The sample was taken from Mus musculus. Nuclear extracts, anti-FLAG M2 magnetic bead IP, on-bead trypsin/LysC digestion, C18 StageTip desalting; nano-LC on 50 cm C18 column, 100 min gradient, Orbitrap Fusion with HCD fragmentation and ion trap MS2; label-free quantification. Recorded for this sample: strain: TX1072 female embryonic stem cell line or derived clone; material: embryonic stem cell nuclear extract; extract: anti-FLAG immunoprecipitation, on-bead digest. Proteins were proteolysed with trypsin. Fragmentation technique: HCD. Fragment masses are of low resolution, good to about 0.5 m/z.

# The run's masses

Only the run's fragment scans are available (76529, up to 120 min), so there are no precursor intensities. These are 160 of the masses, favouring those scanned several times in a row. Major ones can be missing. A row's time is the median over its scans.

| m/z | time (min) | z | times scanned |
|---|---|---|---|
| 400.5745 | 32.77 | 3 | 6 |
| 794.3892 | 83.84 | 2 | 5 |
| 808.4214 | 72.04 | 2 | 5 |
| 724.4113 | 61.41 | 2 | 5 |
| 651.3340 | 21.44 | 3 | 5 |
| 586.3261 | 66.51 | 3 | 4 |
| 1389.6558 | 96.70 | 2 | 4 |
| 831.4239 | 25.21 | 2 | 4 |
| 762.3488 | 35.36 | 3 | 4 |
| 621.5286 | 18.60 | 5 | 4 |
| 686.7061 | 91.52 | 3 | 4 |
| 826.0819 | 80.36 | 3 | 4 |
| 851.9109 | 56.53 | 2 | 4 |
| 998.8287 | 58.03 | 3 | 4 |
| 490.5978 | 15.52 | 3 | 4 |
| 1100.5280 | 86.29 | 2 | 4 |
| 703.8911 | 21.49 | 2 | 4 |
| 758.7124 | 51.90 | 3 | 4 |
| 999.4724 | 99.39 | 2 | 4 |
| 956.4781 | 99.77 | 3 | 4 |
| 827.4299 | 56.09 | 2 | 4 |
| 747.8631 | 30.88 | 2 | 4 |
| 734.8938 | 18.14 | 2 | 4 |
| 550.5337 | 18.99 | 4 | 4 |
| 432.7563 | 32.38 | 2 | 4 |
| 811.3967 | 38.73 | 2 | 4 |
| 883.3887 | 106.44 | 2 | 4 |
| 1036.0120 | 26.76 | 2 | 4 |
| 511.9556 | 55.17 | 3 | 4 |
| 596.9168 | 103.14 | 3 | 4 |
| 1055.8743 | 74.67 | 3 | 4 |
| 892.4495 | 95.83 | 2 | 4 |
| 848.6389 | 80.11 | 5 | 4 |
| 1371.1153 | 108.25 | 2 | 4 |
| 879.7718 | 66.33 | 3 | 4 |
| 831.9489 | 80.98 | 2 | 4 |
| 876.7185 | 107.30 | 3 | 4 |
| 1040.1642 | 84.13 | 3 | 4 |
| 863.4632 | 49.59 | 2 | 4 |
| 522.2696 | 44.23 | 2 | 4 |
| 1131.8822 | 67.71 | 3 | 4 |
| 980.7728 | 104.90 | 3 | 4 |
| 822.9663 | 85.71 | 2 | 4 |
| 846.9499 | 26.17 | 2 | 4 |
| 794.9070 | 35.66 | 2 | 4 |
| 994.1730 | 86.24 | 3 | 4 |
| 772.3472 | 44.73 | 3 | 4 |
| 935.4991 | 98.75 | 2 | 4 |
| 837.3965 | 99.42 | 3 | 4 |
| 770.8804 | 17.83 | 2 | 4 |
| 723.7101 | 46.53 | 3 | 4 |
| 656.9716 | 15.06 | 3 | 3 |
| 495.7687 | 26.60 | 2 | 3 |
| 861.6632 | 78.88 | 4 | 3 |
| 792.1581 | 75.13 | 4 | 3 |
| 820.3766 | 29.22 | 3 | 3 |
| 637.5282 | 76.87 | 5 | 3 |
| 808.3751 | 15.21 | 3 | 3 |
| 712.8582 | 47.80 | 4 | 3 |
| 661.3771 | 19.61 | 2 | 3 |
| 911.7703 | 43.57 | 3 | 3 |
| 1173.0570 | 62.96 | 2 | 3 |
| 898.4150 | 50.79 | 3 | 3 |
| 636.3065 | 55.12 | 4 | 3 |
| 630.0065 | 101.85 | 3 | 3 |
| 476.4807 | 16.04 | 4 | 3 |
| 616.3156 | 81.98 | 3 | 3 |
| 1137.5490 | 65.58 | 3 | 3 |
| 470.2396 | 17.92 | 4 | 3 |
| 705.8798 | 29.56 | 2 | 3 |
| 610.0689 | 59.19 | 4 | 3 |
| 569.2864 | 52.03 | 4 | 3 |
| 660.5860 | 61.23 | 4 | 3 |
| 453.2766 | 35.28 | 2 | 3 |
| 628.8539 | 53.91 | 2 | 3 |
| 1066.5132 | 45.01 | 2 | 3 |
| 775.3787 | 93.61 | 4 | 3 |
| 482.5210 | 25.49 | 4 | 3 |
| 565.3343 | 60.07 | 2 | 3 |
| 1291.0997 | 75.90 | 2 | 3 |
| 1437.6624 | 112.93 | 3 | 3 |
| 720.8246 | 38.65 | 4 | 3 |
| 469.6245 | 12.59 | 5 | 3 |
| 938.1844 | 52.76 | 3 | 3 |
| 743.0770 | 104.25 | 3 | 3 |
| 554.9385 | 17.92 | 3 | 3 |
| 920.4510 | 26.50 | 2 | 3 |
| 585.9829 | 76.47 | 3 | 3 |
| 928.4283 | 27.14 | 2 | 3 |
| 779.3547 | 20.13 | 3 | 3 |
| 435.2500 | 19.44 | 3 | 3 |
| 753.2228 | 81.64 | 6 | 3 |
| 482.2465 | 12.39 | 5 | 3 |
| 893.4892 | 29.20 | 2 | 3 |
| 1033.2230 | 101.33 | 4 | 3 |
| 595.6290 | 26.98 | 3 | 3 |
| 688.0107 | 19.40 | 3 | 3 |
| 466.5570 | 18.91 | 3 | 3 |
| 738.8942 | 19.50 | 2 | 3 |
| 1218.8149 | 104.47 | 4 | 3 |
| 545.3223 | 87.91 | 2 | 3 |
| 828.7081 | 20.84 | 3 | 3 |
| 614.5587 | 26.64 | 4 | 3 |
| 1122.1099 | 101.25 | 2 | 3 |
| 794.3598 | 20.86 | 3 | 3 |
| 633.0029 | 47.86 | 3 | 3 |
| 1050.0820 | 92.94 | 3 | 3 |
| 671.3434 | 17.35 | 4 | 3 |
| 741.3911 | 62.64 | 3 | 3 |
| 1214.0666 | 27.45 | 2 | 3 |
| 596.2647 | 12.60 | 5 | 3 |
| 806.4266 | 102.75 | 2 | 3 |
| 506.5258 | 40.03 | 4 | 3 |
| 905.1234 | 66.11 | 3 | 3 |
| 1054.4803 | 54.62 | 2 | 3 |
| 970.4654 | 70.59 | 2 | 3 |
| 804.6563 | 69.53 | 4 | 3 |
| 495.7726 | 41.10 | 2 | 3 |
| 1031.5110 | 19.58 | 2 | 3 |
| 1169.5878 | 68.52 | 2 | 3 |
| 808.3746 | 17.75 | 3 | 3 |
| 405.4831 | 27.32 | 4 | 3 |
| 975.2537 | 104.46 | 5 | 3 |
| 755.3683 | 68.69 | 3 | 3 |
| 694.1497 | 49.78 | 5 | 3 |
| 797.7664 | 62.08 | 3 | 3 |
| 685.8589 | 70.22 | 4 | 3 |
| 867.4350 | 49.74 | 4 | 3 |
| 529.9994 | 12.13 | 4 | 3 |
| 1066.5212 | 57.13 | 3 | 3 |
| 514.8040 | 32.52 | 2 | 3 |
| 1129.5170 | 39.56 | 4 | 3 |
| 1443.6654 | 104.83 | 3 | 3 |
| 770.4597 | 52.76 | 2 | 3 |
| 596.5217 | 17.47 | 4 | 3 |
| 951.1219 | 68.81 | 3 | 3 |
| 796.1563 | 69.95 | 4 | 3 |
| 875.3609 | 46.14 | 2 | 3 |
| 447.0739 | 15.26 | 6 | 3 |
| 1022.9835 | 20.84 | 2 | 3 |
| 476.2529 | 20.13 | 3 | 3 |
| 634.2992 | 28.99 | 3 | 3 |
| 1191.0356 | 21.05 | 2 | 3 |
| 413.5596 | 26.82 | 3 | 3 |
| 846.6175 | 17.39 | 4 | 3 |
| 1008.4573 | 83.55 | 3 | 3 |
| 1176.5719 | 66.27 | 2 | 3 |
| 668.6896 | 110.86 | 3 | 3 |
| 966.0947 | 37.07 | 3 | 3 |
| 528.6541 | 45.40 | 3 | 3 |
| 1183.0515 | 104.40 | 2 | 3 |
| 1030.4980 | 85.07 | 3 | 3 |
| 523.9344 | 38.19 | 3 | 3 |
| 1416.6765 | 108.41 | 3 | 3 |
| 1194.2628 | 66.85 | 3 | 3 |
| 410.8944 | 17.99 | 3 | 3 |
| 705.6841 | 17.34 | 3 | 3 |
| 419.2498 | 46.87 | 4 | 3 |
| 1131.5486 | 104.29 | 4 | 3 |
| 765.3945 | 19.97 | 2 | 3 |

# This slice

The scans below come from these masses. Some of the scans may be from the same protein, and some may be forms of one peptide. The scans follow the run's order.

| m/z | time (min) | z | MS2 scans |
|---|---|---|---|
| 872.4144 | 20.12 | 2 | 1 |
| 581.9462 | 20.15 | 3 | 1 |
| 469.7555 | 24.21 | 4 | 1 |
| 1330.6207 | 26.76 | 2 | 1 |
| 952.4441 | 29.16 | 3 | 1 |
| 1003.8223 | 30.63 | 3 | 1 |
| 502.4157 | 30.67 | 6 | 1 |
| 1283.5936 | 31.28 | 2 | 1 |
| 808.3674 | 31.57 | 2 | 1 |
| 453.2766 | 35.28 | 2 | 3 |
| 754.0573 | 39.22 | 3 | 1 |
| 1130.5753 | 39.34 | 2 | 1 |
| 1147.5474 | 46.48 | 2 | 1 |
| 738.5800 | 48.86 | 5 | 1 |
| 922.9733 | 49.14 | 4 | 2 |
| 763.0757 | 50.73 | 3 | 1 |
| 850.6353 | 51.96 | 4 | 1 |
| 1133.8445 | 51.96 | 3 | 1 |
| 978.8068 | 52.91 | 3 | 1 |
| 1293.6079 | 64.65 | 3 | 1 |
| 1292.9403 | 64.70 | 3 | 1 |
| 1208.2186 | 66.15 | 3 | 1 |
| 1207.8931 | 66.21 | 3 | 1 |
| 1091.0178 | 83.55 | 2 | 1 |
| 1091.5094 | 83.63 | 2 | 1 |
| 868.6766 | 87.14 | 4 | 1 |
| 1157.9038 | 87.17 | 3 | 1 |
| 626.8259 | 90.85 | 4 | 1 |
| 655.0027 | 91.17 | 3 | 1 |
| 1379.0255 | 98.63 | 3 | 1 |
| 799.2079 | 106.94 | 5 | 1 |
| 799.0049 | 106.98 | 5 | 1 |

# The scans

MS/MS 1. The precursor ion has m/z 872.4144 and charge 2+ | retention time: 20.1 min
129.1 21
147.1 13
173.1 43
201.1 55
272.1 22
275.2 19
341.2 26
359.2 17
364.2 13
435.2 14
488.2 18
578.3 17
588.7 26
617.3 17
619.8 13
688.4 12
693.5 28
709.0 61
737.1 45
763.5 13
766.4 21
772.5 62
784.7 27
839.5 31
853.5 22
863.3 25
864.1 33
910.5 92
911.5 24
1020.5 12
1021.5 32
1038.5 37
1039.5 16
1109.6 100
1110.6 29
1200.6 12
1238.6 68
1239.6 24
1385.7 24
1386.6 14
Identified fragments:
y1-H2O 129.1
y1 147.1
a2 173.1
b2 201.1
b3 272.1
y2 275.2
b4-H2O 341.2
b4 359.2
b5-H2O 488.2
y5 578.3
b6-H2O 617.3
y12(2+) 619.8
b7-H2O 688.4
y13(2+) 693.5
y14(2+) 737.1
y15-H2O(2+) 763.5
y7 766.4
y15(2+) 772.5
y8 853.5
p-H2O(2+) 863.3
y9 910.5
y9 M+1 911.5
y10-H2O 1020.5
y10-NH3 1021.5
y10 1038.5
y10 M+1 1039.5
y11 1109.6
y11 M+1 1110.6
y12 1238.6
y12 M+1 1239.6
y13 1385.7
y13 M+1 1386.6
Likeliest peptide: SLASFEAQGSGMSSEKK [0.99]
From: Protein ITPRID2 (Itprid2, Q922B9)

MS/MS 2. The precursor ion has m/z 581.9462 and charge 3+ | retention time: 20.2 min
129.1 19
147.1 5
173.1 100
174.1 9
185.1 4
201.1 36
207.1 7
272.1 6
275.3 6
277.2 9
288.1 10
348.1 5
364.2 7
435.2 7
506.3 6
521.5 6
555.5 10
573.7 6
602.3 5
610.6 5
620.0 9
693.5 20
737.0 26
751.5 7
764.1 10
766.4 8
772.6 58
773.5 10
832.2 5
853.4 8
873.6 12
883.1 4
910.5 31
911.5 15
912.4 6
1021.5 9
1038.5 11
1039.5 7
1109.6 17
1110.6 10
Same neutral mass as scan 1, in a different charge state and at about the same time. Shared peaks include scan 1's y8, y9, y10, y11, y12(2+), y13(2+), y14(2+) and y15(2+).
Identified fragments:
y1-H2O 129.1
y1 147.1
a2 173.1
b2 201.1
b3 272.1
y2 275.3
b5 506.3
y11(2+) 555.5
y12(2+) 620.0
y13(2+) 693.5
y14(2+) 737.0
y7 766.4
y15(2+) 772.6
y8 853.4
y9 910.5
y9 M+1 911.5
y10-NH3 1021.5
y10 1038.5
y10 M+1 1039.5
y11 1109.6
y11 M+1 1110.6
Likeliest peptide: SLASFEAQGSGMSSEKK [0.99]
From: Protein ITPRID2 (Itprid2, Q922B9)

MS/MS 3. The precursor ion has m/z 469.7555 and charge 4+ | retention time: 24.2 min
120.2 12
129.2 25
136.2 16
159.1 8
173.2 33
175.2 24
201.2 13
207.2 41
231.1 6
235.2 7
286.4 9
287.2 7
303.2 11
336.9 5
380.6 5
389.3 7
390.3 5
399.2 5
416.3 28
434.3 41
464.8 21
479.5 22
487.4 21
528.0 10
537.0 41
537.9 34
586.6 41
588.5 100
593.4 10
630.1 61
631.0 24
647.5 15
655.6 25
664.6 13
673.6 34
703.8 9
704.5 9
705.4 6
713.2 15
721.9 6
Identified fragments:
imm(F) 120.2
y1 175.2
b3 287.2
y2 303.2
y3-NH3 399.2
y3 416.3
b4 434.3
y8(2+) 479.5
y4 487.4
y9-H2O(2+) 528.0
y9(2+) 537.0
y10(2+) 586.6
y5 588.5
y11(2+) 630.1
y12-H2O(2+) 664.6
y12(2+) 673.6
Likeliest peptide: KTGFPSSVDRVNTALQR [0.99]
From: Protein ITPRID2 (Itprid2, Q922B9)

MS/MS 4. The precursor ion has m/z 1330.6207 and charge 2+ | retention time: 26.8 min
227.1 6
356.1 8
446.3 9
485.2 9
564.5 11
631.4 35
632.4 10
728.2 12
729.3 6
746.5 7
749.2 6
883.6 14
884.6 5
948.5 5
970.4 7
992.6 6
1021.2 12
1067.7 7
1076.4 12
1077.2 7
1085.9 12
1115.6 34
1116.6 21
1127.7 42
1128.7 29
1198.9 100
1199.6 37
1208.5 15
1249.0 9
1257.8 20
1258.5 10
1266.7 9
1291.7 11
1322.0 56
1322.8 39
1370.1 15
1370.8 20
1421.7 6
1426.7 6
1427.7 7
Identified fragments:
y4 446.3
y6 631.4
y6 M+1 632.4
y7 746.5
b6 749.2
y8 883.6
y8 M+1 884.6
b8 992.6
y18(2+) 1021.2
y19(2+) 1085.9
y21(2+) 1198.9
b22(2+) 1257.8
p-H2O(2+) 1322.0
y13 1426.7
Likeliest peptide: YTPEEEQDLEKQGTEHDGQSLVK [0.99]
From: Protein ITPRID2 (Itprid2, Q922B9)

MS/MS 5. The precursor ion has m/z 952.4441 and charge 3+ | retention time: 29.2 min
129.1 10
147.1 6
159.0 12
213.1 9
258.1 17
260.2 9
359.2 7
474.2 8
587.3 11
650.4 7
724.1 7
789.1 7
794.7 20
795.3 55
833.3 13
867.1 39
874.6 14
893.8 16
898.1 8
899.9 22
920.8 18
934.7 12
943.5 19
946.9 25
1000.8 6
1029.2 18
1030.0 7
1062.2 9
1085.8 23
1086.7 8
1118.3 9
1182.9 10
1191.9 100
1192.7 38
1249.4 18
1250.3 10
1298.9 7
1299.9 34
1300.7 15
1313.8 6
Identified fragments:
y1-H2O 129.1
y1 147.1
b2 159.0
b3 258.1
y2 260.2
b4 359.2
b5 474.2
y6 650.4
y20(3+) 724.1
y23(3+) 833.3
y16(2+) 874.6
y25(3+) 899.9
p-H2O(3+) 946.9
y18(2+) 1000.8
y19(2+) 1029.2
y20(2+) 1085.8
y22(2+) 1191.9
y23(2+) 1249.4
b25(2+) 1298.9
y24(2+) 1299.9
Likeliest peptide: SAVTDPDLGHDGRVSSHCELESSSELK [0.90]
From: Protein ITPRID2 (Itprid2, Q922B9)

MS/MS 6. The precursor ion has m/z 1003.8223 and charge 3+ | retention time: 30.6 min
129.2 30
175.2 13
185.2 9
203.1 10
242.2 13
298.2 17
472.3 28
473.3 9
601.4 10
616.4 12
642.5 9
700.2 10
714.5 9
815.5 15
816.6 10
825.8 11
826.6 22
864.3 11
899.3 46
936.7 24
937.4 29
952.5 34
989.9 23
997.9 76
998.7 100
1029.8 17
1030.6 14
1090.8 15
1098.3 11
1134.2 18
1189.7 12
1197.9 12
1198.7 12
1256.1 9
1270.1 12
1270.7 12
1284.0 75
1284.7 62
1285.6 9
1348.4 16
Identified fragments:
y1 175.2
b2-H2O 185.2
b2 203.1
b3-H2O 298.2
y4 472.3
y4 M+1 473.3
y5 601.4
b6 616.4
y12(2+) 700.2
y6 714.5
y7 815.5
y7 M+1 816.6
y14(2+) 825.8
b15(2+) 864.3
y24(3+) 936.7
y8 952.5
p-H2O(3+) 997.9
b18(2+) 1029.8
b19(2+) 1098.3
y20(2+) 1197.9
b22(2+) 1270.1
y22(2+) 1284.0
Likeliest peptide: TTLKGDQSWITKHDDSEDHTIEPLSR [0.90]
From: Zinc finger protein 185 (Zfp185, G5E8W8)

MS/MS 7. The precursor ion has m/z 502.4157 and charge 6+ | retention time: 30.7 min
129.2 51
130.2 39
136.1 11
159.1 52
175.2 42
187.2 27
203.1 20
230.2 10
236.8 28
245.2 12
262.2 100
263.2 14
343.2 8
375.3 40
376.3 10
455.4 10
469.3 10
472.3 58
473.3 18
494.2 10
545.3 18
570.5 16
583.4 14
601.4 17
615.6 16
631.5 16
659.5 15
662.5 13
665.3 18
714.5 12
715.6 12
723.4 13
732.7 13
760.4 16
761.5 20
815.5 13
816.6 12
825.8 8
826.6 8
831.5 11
Same neutral mass as scan 6, in a different charge state and at about the same time. The peaks in common include scan 6's b2, y1, y4, y5, y6, y7 and y14(2+).
Identified fragments:
imm(W) 159.1
y1 175.2
b2 203.1
y4(2+) 236.8
y2-NH3 245.2
y2 262.2
y3 375.3
y3 M+1 376.3
y4 472.3
y4 M+1 473.3
y5-H2O 583.4
y5 601.4
y17(3+) 665.3
y6 714.5
b19(3+) 732.7
y7 815.5
y14(2+) 825.8
b8 831.5
Likeliest peptide: TTLKGDQSWITKHDDSEDHTIEPLSR [0.90]
From: Zinc finger protein 185 (Zfp185, G5E8W8)

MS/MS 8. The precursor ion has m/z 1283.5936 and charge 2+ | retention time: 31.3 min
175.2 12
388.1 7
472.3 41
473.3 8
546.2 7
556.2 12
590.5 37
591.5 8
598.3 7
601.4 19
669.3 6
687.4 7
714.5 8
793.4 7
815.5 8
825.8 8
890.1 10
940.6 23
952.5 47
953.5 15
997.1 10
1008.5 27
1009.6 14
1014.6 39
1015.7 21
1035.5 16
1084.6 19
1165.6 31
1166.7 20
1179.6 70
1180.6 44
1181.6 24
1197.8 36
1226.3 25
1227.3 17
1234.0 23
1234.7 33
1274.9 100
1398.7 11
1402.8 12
Relative to scan 6, the neutral mass is about 443.27 Da lighter. Recurring here: that scan's y1, y4, y5, y6, y7, y8, y14(2+) and y20(2+).
Identified fragments:
y1 175.2
b4 388.1
y4 472.3
y4 M+1 473.3
a5 546.2
b5-H2O 556.2
y5 601.4
b6-H2O 669.3
b6 687.4
y6 714.5
y7 815.5
y14(2+) 825.8
y15(2+) 890.1
y16(2+) 940.6
y8 952.5
y8 M+1 953.5
y17(2+) 997.1
b9-H2O 1035.5
y10-NH3 1179.6
y10-NH3 M+1 1180.6
y20(2+) 1197.8
p-H2O(2+) 1274.9
y12 1398.7
Likeliest peptide: GDQSWITKHDDSEDHTIEPLSR [0.99]
From: Zinc finger protein 185 (Zfp185, G5E8W8)

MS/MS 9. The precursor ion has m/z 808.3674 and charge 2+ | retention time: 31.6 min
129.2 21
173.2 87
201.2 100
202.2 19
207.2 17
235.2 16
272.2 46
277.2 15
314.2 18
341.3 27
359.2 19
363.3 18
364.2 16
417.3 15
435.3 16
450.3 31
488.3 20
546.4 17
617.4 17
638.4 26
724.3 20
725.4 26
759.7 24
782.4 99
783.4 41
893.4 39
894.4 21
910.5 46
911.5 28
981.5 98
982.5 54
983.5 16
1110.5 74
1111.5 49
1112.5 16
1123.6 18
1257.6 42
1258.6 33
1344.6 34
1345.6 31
Against scan 1, this peptide measures about 128.09 Da lighter. The peaks in common include that scan's b2, b3 and b4. Moved by the same mass: that scan's y5 to 450.3 (y4 here), y7 to 638.4 (y6 here), y8 to 725.4 (y7 here), y9 to 782.4 (y8 here), y10 to 910.5 (y9 here).
Identified fragments:
y1-H2O 129.2
a2 173.2
b2 201.2
b3 272.2
b4-H2O 341.3
b4 359.2
y3 363.3
y4 450.3
b5-H2O 488.3
b6-H2O 617.4
y6 638.4
y7 725.4
y8 782.4
y8 M+1 783.4
y9-NH3 893.4
y9-NH3 M+1 894.4
y9 910.5
y9 M+1 911.5
y10 981.5
y10 M+1 982.5
y11 1110.5
y11 M+1 1111.5
y12 1257.6
y12 M+1 1258.6
y13 1344.6
y13 M+1 1345.6
Likeliest peptide: SLASFEAQGSGMSSEK [0.99]
From: Protein ITPRID2 (Itprid2, Q922B9)

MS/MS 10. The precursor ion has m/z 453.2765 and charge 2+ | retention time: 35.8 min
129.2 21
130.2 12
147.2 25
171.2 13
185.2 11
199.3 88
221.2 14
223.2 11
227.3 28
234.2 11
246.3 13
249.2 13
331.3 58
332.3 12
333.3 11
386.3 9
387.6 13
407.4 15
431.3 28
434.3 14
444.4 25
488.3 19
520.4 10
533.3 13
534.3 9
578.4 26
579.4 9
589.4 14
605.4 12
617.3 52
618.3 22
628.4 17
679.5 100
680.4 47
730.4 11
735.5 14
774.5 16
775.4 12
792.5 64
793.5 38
Identified fragments:
y1-H2O 129.2
y1 147.2
a2 199.3
b2 227.3
y2 246.3
y6-H2O(2+) 331.3
y4 431.3
p-H2O(2+) 444.4
y5 578.4
y5 M+1 579.4
y6 679.5
y6 M+1 680.4
y7-H2O 774.5
y7 792.5
y7 M+1 793.5
Likeliest peptide: ILTFGQVK [0.95]
From: Phosphatidylserine decarboxylase proenzyme, mitochondrial (Pisd, Q8BSF4)

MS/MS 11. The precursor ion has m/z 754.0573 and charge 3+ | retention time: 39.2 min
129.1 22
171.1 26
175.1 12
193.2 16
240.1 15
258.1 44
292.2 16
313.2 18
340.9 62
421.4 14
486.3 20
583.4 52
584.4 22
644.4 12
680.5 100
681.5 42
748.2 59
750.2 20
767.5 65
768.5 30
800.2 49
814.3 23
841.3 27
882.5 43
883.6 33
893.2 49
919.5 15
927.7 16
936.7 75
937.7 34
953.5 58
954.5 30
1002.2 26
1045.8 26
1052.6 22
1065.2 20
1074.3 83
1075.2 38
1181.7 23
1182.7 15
Identified fragments:
b2 171.1
y1 175.1
b3-H2O 240.1
b3 258.1
y5(2+) 292.2
y6(2+) 340.9
y4 486.3
y5 583.4
y5 M+1 584.4
b7-H2O 644.4
y6 680.5
y6 M+1 681.5
p-H2O(3+) 748.2
y7 767.5
y7 M+1 768.5
y15(2+) 800.2
y8 882.5
y17(2+) 893.2
b19-H2O(2+) or y18-H2O(2+) 927.7
y18(2+) or b19(2+) 936.7
y9 953.5
y9 M+1 954.5
y19(2+) 1002.2
y20(2+) 1045.8
y10 1052.6
y21-H2O(2+) 1065.2
y21(2+) 1074.3
y11 1181.7
y11 M+1 1182.7
Likeliest peptide: IGSMSSVTSTKEVADSPPPLTR [0.99]
From: Protein ITPRID2 (Itprid2, Q922B9)

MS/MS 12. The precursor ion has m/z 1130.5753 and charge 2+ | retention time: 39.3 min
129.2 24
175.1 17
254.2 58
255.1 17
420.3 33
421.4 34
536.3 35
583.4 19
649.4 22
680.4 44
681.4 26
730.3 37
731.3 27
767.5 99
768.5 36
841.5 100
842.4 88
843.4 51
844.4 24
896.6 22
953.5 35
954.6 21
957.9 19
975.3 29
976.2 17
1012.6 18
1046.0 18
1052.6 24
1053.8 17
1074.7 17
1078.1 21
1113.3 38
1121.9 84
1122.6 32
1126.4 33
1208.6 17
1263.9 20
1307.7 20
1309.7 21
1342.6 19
Same neutral mass as scan 11, in a different charge state and at about the same time. The peaks in common include scan 11's y1, y5, y6, y7, y9, y10 and y20(2+).
Identified fragments:
y1 175.1
y5 583.4
y6 680.4
y6 M+1 681.4
y7 767.5
y7 M+1 768.5
y9 953.5
y9 M+1 954.6
y20(2+) 1046.0
y10 1052.6
y10 M+1 1053.8
p-H2O(2+) 1121.9
b12 1208.6
b13 1307.7
y12 1309.7
Likeliest peptide: IGSMSSVTSTKEVADSPPPLTR [0.90]
From: Protein ITPRID2 (Itprid2, Q922B9)

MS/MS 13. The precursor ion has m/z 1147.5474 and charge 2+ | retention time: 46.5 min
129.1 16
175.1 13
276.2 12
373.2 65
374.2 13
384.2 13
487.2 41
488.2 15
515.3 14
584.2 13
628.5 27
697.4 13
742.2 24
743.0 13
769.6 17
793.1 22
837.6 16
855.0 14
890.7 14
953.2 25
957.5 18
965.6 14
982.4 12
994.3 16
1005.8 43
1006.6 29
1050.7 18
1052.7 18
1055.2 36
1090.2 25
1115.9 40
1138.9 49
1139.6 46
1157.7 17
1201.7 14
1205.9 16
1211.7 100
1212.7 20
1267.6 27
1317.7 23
Identified fragments:
y1-H2O 129.1
y2 276.2
y3 373.2
b5-H2O 384.2
y4 487.2
y4 M+1 488.2
b6 515.3
b7 628.5
b8-H2O 697.4
b16(2+) 855.0
y15(2+) 890.7
y8 957.5
b10 965.6
y17(2+) 982.4
y20(2+) 1090.2
p-H2O(2+) 1138.9
y10 1201.7
Likeliest peptide: DAGSALLSLHQEDQENVNPEK [0.99]
From: Cyclin-A2 (Ccna2, P51943)

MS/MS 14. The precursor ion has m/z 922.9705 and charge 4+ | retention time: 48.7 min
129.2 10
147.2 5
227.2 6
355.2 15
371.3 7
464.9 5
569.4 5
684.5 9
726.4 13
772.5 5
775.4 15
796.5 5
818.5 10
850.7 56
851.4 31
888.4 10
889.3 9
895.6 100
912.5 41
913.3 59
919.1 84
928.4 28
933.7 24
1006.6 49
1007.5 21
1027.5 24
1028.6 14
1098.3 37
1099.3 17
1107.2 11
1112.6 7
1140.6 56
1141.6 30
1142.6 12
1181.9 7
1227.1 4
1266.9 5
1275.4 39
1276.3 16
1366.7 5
Identified fragments:
a1 or y1-H2O 129.2
y1 147.2
b3 371.3
b8(2+) 464.9
b5 569.4
b6 684.5
y21-H2O(3+) 726.4
b21(3+) 772.5
y22(3+) 775.4
b7-NH3 796.5
y23(3+) or b22-H2O(3+) 818.5
y24(3+) 850.7
y25(3+) 888.4
b24(3+) 895.6
y18(2+) 912.5
b8 928.4
b16(2+) 933.7
y10 1006.6
y10 M+1 1007.5
b9 1027.5
b9 M+1 1028.6
y21(2+) 1098.3
y31(3+) 1107.2
a10 1112.6
b10 1140.6
b10 M+1 1141.6
b33(3+) 1181.9
y24(2+) 1275.4
b12 1366.7
Likeliest peptide: RVDVVDEDVLPEKNQEPPALARPDPGLSSSTTEK [0.90]
From: a variant or close relative of Zinc finger protein 185 (Zfp185, G5E8W8)

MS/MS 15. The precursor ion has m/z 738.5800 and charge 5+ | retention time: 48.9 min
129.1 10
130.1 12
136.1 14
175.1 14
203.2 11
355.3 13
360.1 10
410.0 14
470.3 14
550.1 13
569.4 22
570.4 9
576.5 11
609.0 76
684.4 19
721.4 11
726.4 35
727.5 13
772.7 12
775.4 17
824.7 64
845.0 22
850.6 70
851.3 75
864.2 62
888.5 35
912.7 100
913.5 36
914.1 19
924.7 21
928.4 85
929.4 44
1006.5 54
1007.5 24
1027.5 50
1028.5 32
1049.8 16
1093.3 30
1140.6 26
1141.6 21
The same neutral mass as scan 14, at another charge and at about the same time. The peaks in common include that scan's b9, b10, b21(3+), y10, y18(2+), y22(3+), y24(3+) and y25(3+).
Identified fragments:
a1 or y1-H2O 129.1
y1-NH3 130.1
b4 470.3
b5 569.4
b5 M+1 570.4
y17(3+) 576.5
y18(3+) 609.0
b6 684.4
y7-H2O 721.4
b21(3+) 772.7
y22(3+) 775.4
b22(3+) 824.7
y24(3+) 850.6
y17(2+) 864.2
y25(3+) 888.5
y18(2+) 912.7
b8 928.4
b8 M+1 929.4
y10 1006.5
y10 M+1 1007.5
b9 1027.5
b9 M+1 1028.5
b10 1140.6
b10 M+1 1141.6
Likeliest peptide: RVDVVDEDVLPEKNQEPPALARPDPGLSSSTTEK [0.90]
From: a variant or close relative of Zinc finger protein 185 (Zfp185, G5E8W8)

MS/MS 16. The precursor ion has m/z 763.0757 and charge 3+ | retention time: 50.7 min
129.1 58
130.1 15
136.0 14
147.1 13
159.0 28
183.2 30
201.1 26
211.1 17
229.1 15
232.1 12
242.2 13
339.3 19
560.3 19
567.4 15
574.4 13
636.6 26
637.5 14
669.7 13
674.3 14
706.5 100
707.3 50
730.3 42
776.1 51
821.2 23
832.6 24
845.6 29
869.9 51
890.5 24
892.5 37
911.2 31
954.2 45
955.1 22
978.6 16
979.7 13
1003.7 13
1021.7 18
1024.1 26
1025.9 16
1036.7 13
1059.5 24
Identified fragments:
y1-H2O 129.1
y1 147.1
imm(W) 159.0
y5 574.4
y17(3+) 636.6
y18(3+) 674.3
y19(3+) 706.5
y20(3+) 730.3
y14(2+) 776.1
y15(2+) 832.6
y8 845.6
y17(2+) 954.2
y19(2+) 1059.5
Likeliest peptide: VAPLKDLPINDEHVTAGPSWK [0.90]
From: Cyclin-A2 (Ccna2, P51943)

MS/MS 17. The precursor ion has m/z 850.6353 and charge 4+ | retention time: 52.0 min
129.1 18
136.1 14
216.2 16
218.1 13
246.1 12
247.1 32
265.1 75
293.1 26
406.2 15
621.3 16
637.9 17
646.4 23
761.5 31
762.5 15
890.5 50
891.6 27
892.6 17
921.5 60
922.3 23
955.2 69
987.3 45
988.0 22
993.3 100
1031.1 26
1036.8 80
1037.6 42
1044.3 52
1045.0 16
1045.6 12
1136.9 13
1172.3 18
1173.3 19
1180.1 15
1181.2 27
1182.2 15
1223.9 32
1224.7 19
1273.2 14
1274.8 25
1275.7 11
Identified fragments:
y1-H2O 129.1
imm(Y) 136.1
y2 218.1
a2 265.1
b2 293.1
b3-H2O 406.2
b5-H2O 621.3
y12(2+) 637.9
y6 646.4
y7 761.5
y7 M+1 762.5
y8 890.5
y8 M+1 891.6
y27(3+) 921.5
y28(3+) 955.2
y29(3+) 993.3
y30(3+) 1036.8
y20(2+) 1044.3
y22(2+) 1136.9
y23(2+) 1180.1
y24(2+) 1223.9
y25(2+) 1273.2
y12 1274.8
y12 M+1 1275.7
Likeliest peptide: EYMNTSEVSSGKPVSSHCDSPSSIEDSLDLAK [0.90]
From: Zinc finger protein 185 (Zfp185, G5E8W8)

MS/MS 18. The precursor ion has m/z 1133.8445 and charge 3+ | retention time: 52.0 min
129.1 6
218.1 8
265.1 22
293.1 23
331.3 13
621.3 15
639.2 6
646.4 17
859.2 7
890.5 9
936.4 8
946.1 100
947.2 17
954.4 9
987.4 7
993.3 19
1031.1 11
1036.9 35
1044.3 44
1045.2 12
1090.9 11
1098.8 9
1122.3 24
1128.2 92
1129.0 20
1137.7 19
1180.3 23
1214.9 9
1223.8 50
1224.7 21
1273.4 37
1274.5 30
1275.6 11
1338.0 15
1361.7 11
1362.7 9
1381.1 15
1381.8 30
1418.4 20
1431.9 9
The same neutral mass as scan 17, at another charge and at about the same time. Recurring here: scan 17's y2, y6, y8, y20(2+), y23(2+), y24(2+), y25(2+) and y30(3+).
Identified fragments:
y1-H2O 129.1
y2 218.1
a2 265.1
b2 293.1
y3 331.3
b5 639.2
y6 646.4
y16(2+) 859.2
y8 890.5
b8-H2O 936.4
y18(2+) 946.1
b8 954.4
y30(3+) 1036.9
y20(2+) 1044.3
y31(3+) 1090.9
p-H2O(3+) 1128.2
y23(2+) 1180.3
y24(2+) 1223.8
y25(2+) 1273.4
y26(2+) 1338.0
y13 1361.7
y13 M+1 1362.7
y27(2+) 1381.1
y28(2+) 1431.9
Likeliest peptide: EYMNTSEVSSGKPVSSHCDSPSSIEDSLDLAK [0.99]
From: Zinc finger protein 185 (Zfp185, G5E8W8)

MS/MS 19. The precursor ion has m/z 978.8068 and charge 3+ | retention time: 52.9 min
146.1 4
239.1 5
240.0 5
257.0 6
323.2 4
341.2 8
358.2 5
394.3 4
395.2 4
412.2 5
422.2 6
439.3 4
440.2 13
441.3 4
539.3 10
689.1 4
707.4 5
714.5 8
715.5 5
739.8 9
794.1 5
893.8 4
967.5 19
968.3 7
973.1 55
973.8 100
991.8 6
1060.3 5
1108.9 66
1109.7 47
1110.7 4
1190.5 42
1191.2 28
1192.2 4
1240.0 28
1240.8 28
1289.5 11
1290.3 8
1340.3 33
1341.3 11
Identified fragments:
b2-H2O 239.1
b2 257.0
b3-NH3 341.2
b3 358.2
b4-H2O 439.3
b4-NH3 440.2
b4-NH3 M+1 441.3
b5-NH3 539.3
y11(2+) 689.1
y6 714.5
y18(3+) 739.8
p-H2O(3+) 973.1
y16(2+) 991.8
y17(2+) 1060.3
y18(2+) 1108.9
y19(2+) 1190.5
y20(2+) 1240.0
y21(2+) 1289.5
Likeliest peptide: QQTVVYPHMTEEDRYEVDQLQGLR [0.90]
From: Protein ITPRID2 (Itprid2, Q922B9)

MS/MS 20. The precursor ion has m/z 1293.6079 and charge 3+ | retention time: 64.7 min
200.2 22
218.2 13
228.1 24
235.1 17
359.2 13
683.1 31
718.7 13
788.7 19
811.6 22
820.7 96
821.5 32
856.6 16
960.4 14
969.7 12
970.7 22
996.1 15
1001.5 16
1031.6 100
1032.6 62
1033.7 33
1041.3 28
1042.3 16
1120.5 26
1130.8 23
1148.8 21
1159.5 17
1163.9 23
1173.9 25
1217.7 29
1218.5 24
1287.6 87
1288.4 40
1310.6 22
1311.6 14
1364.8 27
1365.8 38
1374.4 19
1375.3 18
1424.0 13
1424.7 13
Identified fragments:
a2 or y2-H2O 200.2
y2 218.2
b2 228.1
b3 359.2
y13(2+) 683.1
y14(2+) or b12-H2O(2+) 718.7
y16(2+) 811.6
b14(2+) 856.6
y10 1031.6
y10 M+1 1032.6
y11 1130.8
y32(3+) 1173.9
y33(3+) 1217.7
y13 1364.8
b24(2+) 1374.4
b25(2+) 1424.0
Likeliest peptide: NIMTQQKDSFEMEEVQSTEGEAPHVPATCQLSLAK at M+2 [0.40] or NIMTQ(+0.98)QKDSFEMEEVQSTEGEAPHVPATCQLSLAK at M+1 [0.20] or NIMTQQ(+0.98)KDSFEMEEVQSTEGEAPHVPATCQLSLAK at M+1 [0.20] or NIMTQQKDSFEMEEVQ(+0.98)STEGEAPHVPATCQLSLAK at M+1 [0.05]
A deamidated peptide is hard to tell from a heavier isotope of the unmodified one.
From: Protein ITPRID2 (Itprid2, Q922B9)

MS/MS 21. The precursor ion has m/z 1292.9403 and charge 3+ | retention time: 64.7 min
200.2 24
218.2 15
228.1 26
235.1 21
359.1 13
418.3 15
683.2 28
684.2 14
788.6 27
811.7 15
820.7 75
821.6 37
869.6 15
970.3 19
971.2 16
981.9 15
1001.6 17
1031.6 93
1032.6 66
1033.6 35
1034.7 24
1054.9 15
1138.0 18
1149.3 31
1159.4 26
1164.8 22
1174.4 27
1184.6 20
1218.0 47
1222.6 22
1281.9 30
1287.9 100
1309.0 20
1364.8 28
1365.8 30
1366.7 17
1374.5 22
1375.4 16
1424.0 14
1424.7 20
Identified fragments:
a2 or y2-H2O 200.2
y2 218.2
b2 228.1
b3 359.1
y4 418.3
y13(2+) 683.2
y16(2+) 811.7
y19(2+) or b16(2+) 970.3
b26(3+) 981.9
y10 1031.6
y10 M+1 1032.6
y29(3+) or b18-H2O(2+) 1054.9
y13 1364.8
b24(2+) 1374.5
b25(2+) 1424.0
Likeliest peptide: NIMTQQKDSFEMEEVQSTEGEAPHVPATCQLSLAK [0.90]
From: Protein ITPRID2 (Itprid2, Q922B9)

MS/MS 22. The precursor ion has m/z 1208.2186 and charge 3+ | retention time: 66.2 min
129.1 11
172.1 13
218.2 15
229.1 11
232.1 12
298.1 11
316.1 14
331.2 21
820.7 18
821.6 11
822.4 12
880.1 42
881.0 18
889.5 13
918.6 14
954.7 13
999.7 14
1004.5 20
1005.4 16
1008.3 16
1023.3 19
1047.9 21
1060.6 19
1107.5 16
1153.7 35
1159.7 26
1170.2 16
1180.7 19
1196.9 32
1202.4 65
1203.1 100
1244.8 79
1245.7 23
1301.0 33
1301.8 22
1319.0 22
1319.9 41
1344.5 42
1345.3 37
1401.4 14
Identified fragments:
y1-H2O 129.1
b2 172.1
y2 218.2
b3 229.1
b5(2+) 232.1
b4-H2O 298.1
b4 316.1
y3 331.2
b8 822.4
y8 889.5
y17(2+) 954.7
b10-H2O 1004.5
b10-H2O M+1 1005.4
y18(2+) 1023.3
b20(2+) 1047.9
b30(3+) 1060.6
b22(2+) or b33-H2O(3+) 1153.7
b33(3+) 1159.7
y21(2+) or b23-H2O(2+) 1180.7
p-H2O(3+) 1202.4
y23(2+) 1244.8
y24(2+) 1301.0
y25(2+) 1344.5
y26(2+) 1401.4
Likeliest peptide: NGGSFEDDLSLGAEAN(+0.98)HLHEPDAQVENCNNILAK [0.70] or NGGSFEDDLSLGAEANHLHEPDAQ(+0.98)VENCNNILAK [0.10]
Localization is not certain.
From: Protein ITPRID2 (Itprid2, Q922B9), if the peptide is right

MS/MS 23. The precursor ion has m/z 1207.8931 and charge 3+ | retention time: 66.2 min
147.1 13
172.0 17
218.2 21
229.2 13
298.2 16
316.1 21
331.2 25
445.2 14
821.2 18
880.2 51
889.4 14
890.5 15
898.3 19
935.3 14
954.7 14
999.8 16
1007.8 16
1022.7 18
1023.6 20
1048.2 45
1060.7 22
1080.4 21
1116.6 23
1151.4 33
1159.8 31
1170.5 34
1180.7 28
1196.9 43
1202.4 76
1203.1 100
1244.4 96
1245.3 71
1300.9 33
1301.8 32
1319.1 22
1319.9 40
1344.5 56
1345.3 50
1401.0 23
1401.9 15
Identified fragments:
y1 147.1
b2 172.0
y2 218.2
b3 229.2
b4-H2O 298.2
b4 316.1
y3 331.2
b5-H2O or y8(2+) 445.2
y8 889.4
y16(2+) 898.3
b9 935.3
y17(2+) 954.7
y19(2+) 1080.4
y23(2+) 1244.4
y24(2+) 1300.9
y25(2+) 1344.5
y26(2+) 1401.0
Likeliest peptide: NGGSFEDDLSLGAEANHLHEPDAQVENCNNILAK [0.90]
From: Protein ITPRID2 (Itprid2, Q922B9)

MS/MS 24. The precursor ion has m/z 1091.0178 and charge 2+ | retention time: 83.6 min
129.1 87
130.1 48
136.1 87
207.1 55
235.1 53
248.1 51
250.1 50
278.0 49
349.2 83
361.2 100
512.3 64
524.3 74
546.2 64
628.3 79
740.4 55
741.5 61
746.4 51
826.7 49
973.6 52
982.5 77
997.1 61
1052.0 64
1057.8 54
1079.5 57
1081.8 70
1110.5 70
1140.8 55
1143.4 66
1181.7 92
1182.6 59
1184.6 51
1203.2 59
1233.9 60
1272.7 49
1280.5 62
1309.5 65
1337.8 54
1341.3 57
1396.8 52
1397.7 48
Identified fragments:
y1-H2O 129.1
imm(Y) 136.1
a2 207.1
b2 235.1
y2 248.1
b3 349.2
y3 361.2
b4 512.3
y4 524.3
y6 740.4
y8 982.5
p-H2O(2+) 1081.8
y9 1110.5
y10 1181.7
y10 M+1 1182.6
y12 1396.8
y12 M+1 1397.7
Likeliest peptide: SFNYTGDSQAQELCLYLTK [0.99]
From: Gamma-tubulin complex component 2 (Tubgcp2, Q921G8)

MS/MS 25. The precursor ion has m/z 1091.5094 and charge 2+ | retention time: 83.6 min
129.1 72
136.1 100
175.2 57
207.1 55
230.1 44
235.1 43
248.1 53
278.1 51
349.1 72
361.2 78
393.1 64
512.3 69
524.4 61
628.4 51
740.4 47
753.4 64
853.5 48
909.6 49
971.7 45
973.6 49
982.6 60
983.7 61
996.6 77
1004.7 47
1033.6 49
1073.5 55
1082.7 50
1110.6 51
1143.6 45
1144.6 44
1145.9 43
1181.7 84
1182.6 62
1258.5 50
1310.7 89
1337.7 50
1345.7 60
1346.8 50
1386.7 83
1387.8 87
Identified fragments:
y1-H2O 129.1
imm(Y) 136.1
a2 207.1
b2 235.1
y2 248.1
b3 349.1
y3 361.2
b4 512.3
y4 524.4
y6 740.4
y7 853.5
y8 982.6
y9 1110.6
y10 1181.7
y10 M+1 1182.6
Likeliest peptide: SFNYTGDSQAQELCLYLTK at M+1 [0.80] or SFNYTGDSQ(+0.98)AQELCLYLTK [0.10]
A deamidated peptide is hard to tell from a heavier isotope of the unmodified one.
From: Gamma-tubulin complex component 2 (Tubgcp2, Q921G8)

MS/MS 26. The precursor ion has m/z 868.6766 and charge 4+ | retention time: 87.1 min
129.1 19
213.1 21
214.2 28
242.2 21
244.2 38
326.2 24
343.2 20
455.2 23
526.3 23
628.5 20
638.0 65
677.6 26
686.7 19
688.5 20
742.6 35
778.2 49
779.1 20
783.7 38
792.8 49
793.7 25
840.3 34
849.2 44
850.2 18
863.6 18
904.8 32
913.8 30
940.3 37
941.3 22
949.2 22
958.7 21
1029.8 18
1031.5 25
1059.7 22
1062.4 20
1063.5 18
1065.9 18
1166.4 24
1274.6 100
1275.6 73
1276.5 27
Identified fragments:
y1-H2O 129.1
a2 214.2
b2 242.2
y2 244.2
b3-NH3 326.2
b3 343.2
y12(2+) 638.0
b13(2+) 686.7
y13(2+) 688.5
b15(2+) 792.8
b16-H2O(2+) 840.3
b16(2+) 849.2
b17(2+) 913.8
b18-H2O(2+) 940.3
b18(2+) 949.2
y10 1062.4
y12 1274.6
y12 M+1 1275.6
Likeliest peptide: QITPPTAELHLVAPDLEALSTPDSCEENNAAPK [0.90]
From: Zinc finger protein 185 (Zfp185, G5E8W8)

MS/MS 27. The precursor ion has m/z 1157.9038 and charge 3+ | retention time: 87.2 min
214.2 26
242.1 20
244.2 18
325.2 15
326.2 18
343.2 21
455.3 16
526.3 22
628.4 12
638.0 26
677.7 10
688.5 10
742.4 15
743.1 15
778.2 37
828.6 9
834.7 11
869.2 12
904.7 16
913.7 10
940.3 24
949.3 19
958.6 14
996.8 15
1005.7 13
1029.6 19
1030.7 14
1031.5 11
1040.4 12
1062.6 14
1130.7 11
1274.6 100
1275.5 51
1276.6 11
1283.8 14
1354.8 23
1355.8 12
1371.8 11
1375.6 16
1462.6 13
The same neutral mass as scan 26, in a different charge state and at about the same time. Recurring here: that scan's b3, b17(2+), b18(2+), y2, y10, y12, y12(2+) and y13(2+).
Identified fragments:
a2 214.2
b2 242.1
y2 244.2
b3-H2O 325.2
b3-NH3 326.2
b3 343.2
y12(2+) 638.0
y13(2+) 688.5
b17-H2O(2+) 904.7
b17(2+) 913.7
b18-H2O(2+) 940.3
b18(2+) 949.3
b19(2+) 1005.7
y10 1062.6
y12 1274.6
y12 M+1 1275.5
b12-NH3 1283.8
b13-NH3 1354.8
b13-NH3 M+1 1355.8
b13 1371.8
y13 1375.6
y14 1462.6
Likeliest peptide: QITPPTAELHLVAPDLEALSTPDSCEENNAAPK [0.90]
From: Zinc finger protein 185 (Zfp185, G5E8W8)

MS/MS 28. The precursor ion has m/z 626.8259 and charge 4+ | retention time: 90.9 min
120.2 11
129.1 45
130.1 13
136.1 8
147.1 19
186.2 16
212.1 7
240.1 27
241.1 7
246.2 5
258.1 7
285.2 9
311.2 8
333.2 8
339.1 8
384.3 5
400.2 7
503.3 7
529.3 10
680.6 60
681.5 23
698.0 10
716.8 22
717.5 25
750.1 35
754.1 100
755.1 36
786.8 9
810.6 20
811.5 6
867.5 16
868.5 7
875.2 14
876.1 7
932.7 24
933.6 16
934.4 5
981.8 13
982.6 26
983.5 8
Identified fragments:
imm(F) 120.2
y1-H2O 129.1
imm(Y) 136.1
y1 147.1
b2-H2O 240.1
y2 246.2
b2 258.1
y3 333.2
b3-H2O 339.1
y12(3+) 503.3
y11(2+) 680.6
y17(3+) 698.0
y18(3+) 716.8
y19(3+) 750.1
y12(2+) 754.1
y13(2+) 810.6
b8-H2O 867.5
y14(2+) 875.2
y15(2+) 932.7
y16(2+) 981.8
Likeliest peptide: EQVGKVDEIFGQLRDFYFSVK [0.99]
From: H/ACA ribonucleoprotein complex subunit 1 (Gar1, Q9CY66)

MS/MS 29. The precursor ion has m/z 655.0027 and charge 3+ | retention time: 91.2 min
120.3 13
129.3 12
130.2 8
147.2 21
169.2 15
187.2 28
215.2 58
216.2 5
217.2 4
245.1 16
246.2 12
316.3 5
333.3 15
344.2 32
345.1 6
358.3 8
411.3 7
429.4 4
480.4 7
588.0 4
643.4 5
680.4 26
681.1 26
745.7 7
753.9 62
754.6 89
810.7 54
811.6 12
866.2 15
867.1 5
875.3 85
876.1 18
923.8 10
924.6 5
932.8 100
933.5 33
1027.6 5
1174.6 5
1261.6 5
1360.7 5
Relative to scan 28, the neutral mass is about 541.29 Da lighter. Shared peaks include scan 28's y1, y2, y3, y11(2+), y12(2+), y13(2+), y14(2+) and y15(2+).
Identified fragments:
imm(F) 120.3
y1-H2O 129.3
y1 147.2
a2 187.2
b2 215.2
y2 246.2
y3 333.3
b3 344.2
y4 480.4
y9(2+) 588.0
y11(2+) 680.4
y12(2+) 753.9
y13(2+) 810.7
y14-H2O(2+) 866.2
y14(2+) 875.3
y15-H2O(2+) or y15-NH3(2+) 923.8
y15(2+) 932.8
y9 1174.6
Likeliest peptide: VDEIFGQLRDFYFSVK [0.99]
From: H/ACA ribonucleoprotein complex subunit 1 (Gar1, Q9CY66)

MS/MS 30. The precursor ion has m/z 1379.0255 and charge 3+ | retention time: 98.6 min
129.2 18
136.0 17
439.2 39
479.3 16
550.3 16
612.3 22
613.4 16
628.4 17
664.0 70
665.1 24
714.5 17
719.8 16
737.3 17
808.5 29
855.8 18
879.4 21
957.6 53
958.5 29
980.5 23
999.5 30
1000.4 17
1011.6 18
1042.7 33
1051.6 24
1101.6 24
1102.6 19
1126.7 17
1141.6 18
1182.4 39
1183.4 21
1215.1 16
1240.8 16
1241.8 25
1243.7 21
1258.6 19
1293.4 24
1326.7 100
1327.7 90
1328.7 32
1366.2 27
Identified fragments:
y1-H2O 129.2
y9(2+) 479.3
y5-NH3 628.4
y13(2+) 664.0
y9 957.6
y9 M+1 958.5
y19(2+) 999.5
a10 1011.6
y11 1101.6
y11 M+1 1102.6
b22(2+) or b11 1126.7
b12 1241.8
y13 1326.7
y13 M+1 1327.7
Likeliest peptide: EIPGTLQDGQSDPTVASQQLADLSILEPQGSPSGAEQQIK at M+2 [0.60]
From: Zinc finger protein 185 (Zfp185, G5E8W8), if the peptide is right

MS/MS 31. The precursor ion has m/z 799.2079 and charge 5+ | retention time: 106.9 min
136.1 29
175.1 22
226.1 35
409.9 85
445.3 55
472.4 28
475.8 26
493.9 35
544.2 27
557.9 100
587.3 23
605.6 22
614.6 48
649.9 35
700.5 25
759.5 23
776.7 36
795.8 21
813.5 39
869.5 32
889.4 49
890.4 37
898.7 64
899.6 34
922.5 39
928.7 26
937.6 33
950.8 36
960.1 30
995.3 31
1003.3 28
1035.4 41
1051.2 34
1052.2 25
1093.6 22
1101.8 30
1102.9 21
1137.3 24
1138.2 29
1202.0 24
Identified fragments:
y1 175.1
b7(2+) 409.9
b8(2+) 445.3
y4 472.4
y8(2+) 475.8
b9(2+) 493.9
b10(2+) 557.9
y5 587.3
b11(2+) 614.6
b12(2+) 649.9
y6 700.5
y7 813.5
y23(3+) 869.5
b8 889.4
y24(3+) 898.7
y25(3+) 922.5
y8 950.8
y26(3+) 960.1
y18(2+) 1051.2
y19(2+) 1101.8
y20(2+) 1137.3
y21(2+) 1202.0
Likeliest peptide: HLSEHVDAPQLASGFEATINNFDKNFSAHLLDLLAR at M+1 [0.70] or HLSEHVDAPQLASGFEATIN(+0.98)NFDKNFSAHLLDLLAR [0.10]
From: Gamma-tubulin complex component 2 (Tubgcp2, Q921G8), if the peptide is right

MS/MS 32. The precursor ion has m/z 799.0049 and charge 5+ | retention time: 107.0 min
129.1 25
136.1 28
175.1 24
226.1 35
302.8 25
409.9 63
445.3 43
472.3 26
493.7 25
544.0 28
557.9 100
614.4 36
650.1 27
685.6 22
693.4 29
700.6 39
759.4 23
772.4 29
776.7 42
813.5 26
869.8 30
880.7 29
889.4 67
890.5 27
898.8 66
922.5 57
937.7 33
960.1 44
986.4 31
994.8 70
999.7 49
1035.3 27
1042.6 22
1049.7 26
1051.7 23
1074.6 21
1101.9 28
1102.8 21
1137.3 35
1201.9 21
Identified fragments:
y1 175.1
b5(2+) 302.8
b7(2+) 409.9
b8(2+) 445.3
y4 472.3
b9(2+) 493.7
b10(2+) 557.9
b11(2+) 614.4
b12(2+) 650.1
y12(2+) 685.6
b13(2+) 693.4
y6 700.6
y7 813.5
y23(3+) 869.8
y15(2+) 880.7
b8 889.4
b8 M+1 890.5
y24(3+) 898.8
y25(3+) 922.5
y26(3+) 960.1
b9 986.4
y17(2+) 994.8
y28(3+) 1035.3
y19(2+) 1101.9
y20(2+) 1137.3
y21(2+) 1201.9
Likeliest peptide: HLSEHVDAPQLASGFEATINNFDKNFSAHLLDLLAR [0.99]
From: Gamma-tubulin complex component 2 (Tubgcp2, Q921G8)

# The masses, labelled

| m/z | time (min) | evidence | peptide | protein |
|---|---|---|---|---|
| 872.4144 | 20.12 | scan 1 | SLASFEAQGSGMSSEKK | Itprid2 |
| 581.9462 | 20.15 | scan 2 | SLASFEAQGSGMSSEKK | Itprid2 |
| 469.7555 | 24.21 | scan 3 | KTGFPSSVDRVNTALQR | Itprid2 |
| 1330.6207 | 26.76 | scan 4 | YTPEEEQDLEKQGTEHDGQSLVK | Itprid2 |
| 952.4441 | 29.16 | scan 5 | SAVTDPDLGHDGRVSSHCELESSSELK | Itprid2 |
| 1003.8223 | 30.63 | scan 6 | TTLKGDQSWITKHDDSEDHTIEPLSR | Zfp185 |
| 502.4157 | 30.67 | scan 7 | TTLKGDQSWITKHDDSEDHTIEPLSR | Zfp185 |
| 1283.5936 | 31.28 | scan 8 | GDQSWITKHDDSEDHTIEPLSR | Zfp185 |
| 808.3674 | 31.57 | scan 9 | SLASFEAQGSGMSSEK | Itprid2 |
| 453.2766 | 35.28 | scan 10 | ILTFGQVK | Pisd |
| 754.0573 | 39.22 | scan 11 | IGSMSSVTSTKEVADSPPPLTR | Itprid2 |
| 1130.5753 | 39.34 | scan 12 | IGSMSSVTSTKEVADSPPPLTR | Itprid2 |
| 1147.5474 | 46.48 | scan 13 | DAGSALLSLHQEDQENVNPEK | Ccna2 |
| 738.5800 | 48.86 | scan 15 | RVDVVDEDVLPEKNQEPPALARPDPGLSSSTTEK | a variant or close relative of Zfp185 |
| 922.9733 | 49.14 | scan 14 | RVDVVDEDVLPEKNQEPPALARPDPGLSSSTTEK | a variant or close relative of Zfp185 |
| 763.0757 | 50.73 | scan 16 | VAPLKDLPINDEHVTAGPSWK | Ccna2 |
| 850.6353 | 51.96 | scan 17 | EYMNTSEVSSGKPVSSHCDSPSSIEDSLDLAK | Zfp185 |
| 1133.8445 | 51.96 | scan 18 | EYMNTSEVSSGKPVSSHCDSPSSIEDSLDLAK | Zfp185 |
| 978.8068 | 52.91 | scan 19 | QQTVVYPHMTEEDRYEVDQLQGLR | Itprid2 |
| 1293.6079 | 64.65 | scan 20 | NIMTQQKDSFEMEEVQSTEGEAPHVPATCQLSLAK at M+2 (uncertain) | Itprid2 |
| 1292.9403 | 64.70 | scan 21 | NIMTQQKDSFEMEEVQSTEGEAPHVPATCQLSLAK | Itprid2 |
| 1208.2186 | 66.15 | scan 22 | NGGSFEDDLSLGAEAN(+0.98)HLHEPDAQVENCNNILAK (uncertain) | Itprid2, if the peptide is right |
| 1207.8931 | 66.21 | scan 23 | NGGSFEDDLSLGAEANHLHEPDAQVENCNNILAK | Itprid2 |
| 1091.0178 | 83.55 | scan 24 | SFNYTGDSQAQELCLYLTK | Tubgcp2 |
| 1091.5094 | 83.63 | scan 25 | SFNYTGDSQAQELCLYLTK at M+1 (uncertain) | Tubgcp2 |
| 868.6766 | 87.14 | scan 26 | QITPPTAELHLVAPDLEALSTPDSCEENNAAPK | Zfp185 |
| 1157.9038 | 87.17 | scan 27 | QITPPTAELHLVAPDLEALSTPDSCEENNAAPK | Zfp185 |
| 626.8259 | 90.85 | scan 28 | EQVGKVDEIFGQLRDFYFSVK | Gar1 |
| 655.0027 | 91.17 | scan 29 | VDEIFGQLRDFYFSVK | Gar1 |
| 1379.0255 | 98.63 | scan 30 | EIPGTLQDGQSDPTVASQQLADLSILEPQGSPSGAEQQIK at M+2 (uncertain) | Zfp185, if the peptide is right |
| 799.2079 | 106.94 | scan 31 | HLSEHVDAPQLASGFEATINNFDKNFSAHLLDLLAR at M+1 (uncertain) | Tubgcp2, if the peptide is right |
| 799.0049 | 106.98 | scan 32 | HLSEHVDAPQLASGFEATINNFDKNFSAHLLDLLAR | Tubgcp2 |

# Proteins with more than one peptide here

- Scans 1, 2, 3, 4, 5, 9, 11, 12, 19, 20, 21 and 23: 9 peptides of Protein ITPRID2 (Itprid2, Q922B9). These scans cover residues 106-139, 266-287, 409-435, 457-491, 664-696, 774-796 and 981-1004 of its 1252 residues. Scan 22 may belong here too.
- Scans 6, 7, 8, 14, 15, 17, 18, 26 and 27: 5 peptides of Zinc finger protein 185 (Zfp185, G5E8W8) or of its close relatives. Scan 30 may belong here too.
- Scans 13 and 16: 2 peptides of Cyclin-A2 (Ccna2, P51943). These scans cover residues 11-31 and 63-83 of its 422 residues.
- Scans 24, 25 and 32: 2 peptides of Gamma-tubulin complex component 2 (Tubgcp2, Q921G8). These scans cover residues 363-381 and 807-842 of its 905 residues. Scan 31 may belong here too.
- Scans 28 and 29: 2 peptides of H/ACA ribonucleoprotein complex subunit 1 (Gar1, Q9CY66). These scans cover residues 119-139 of its 231 residues.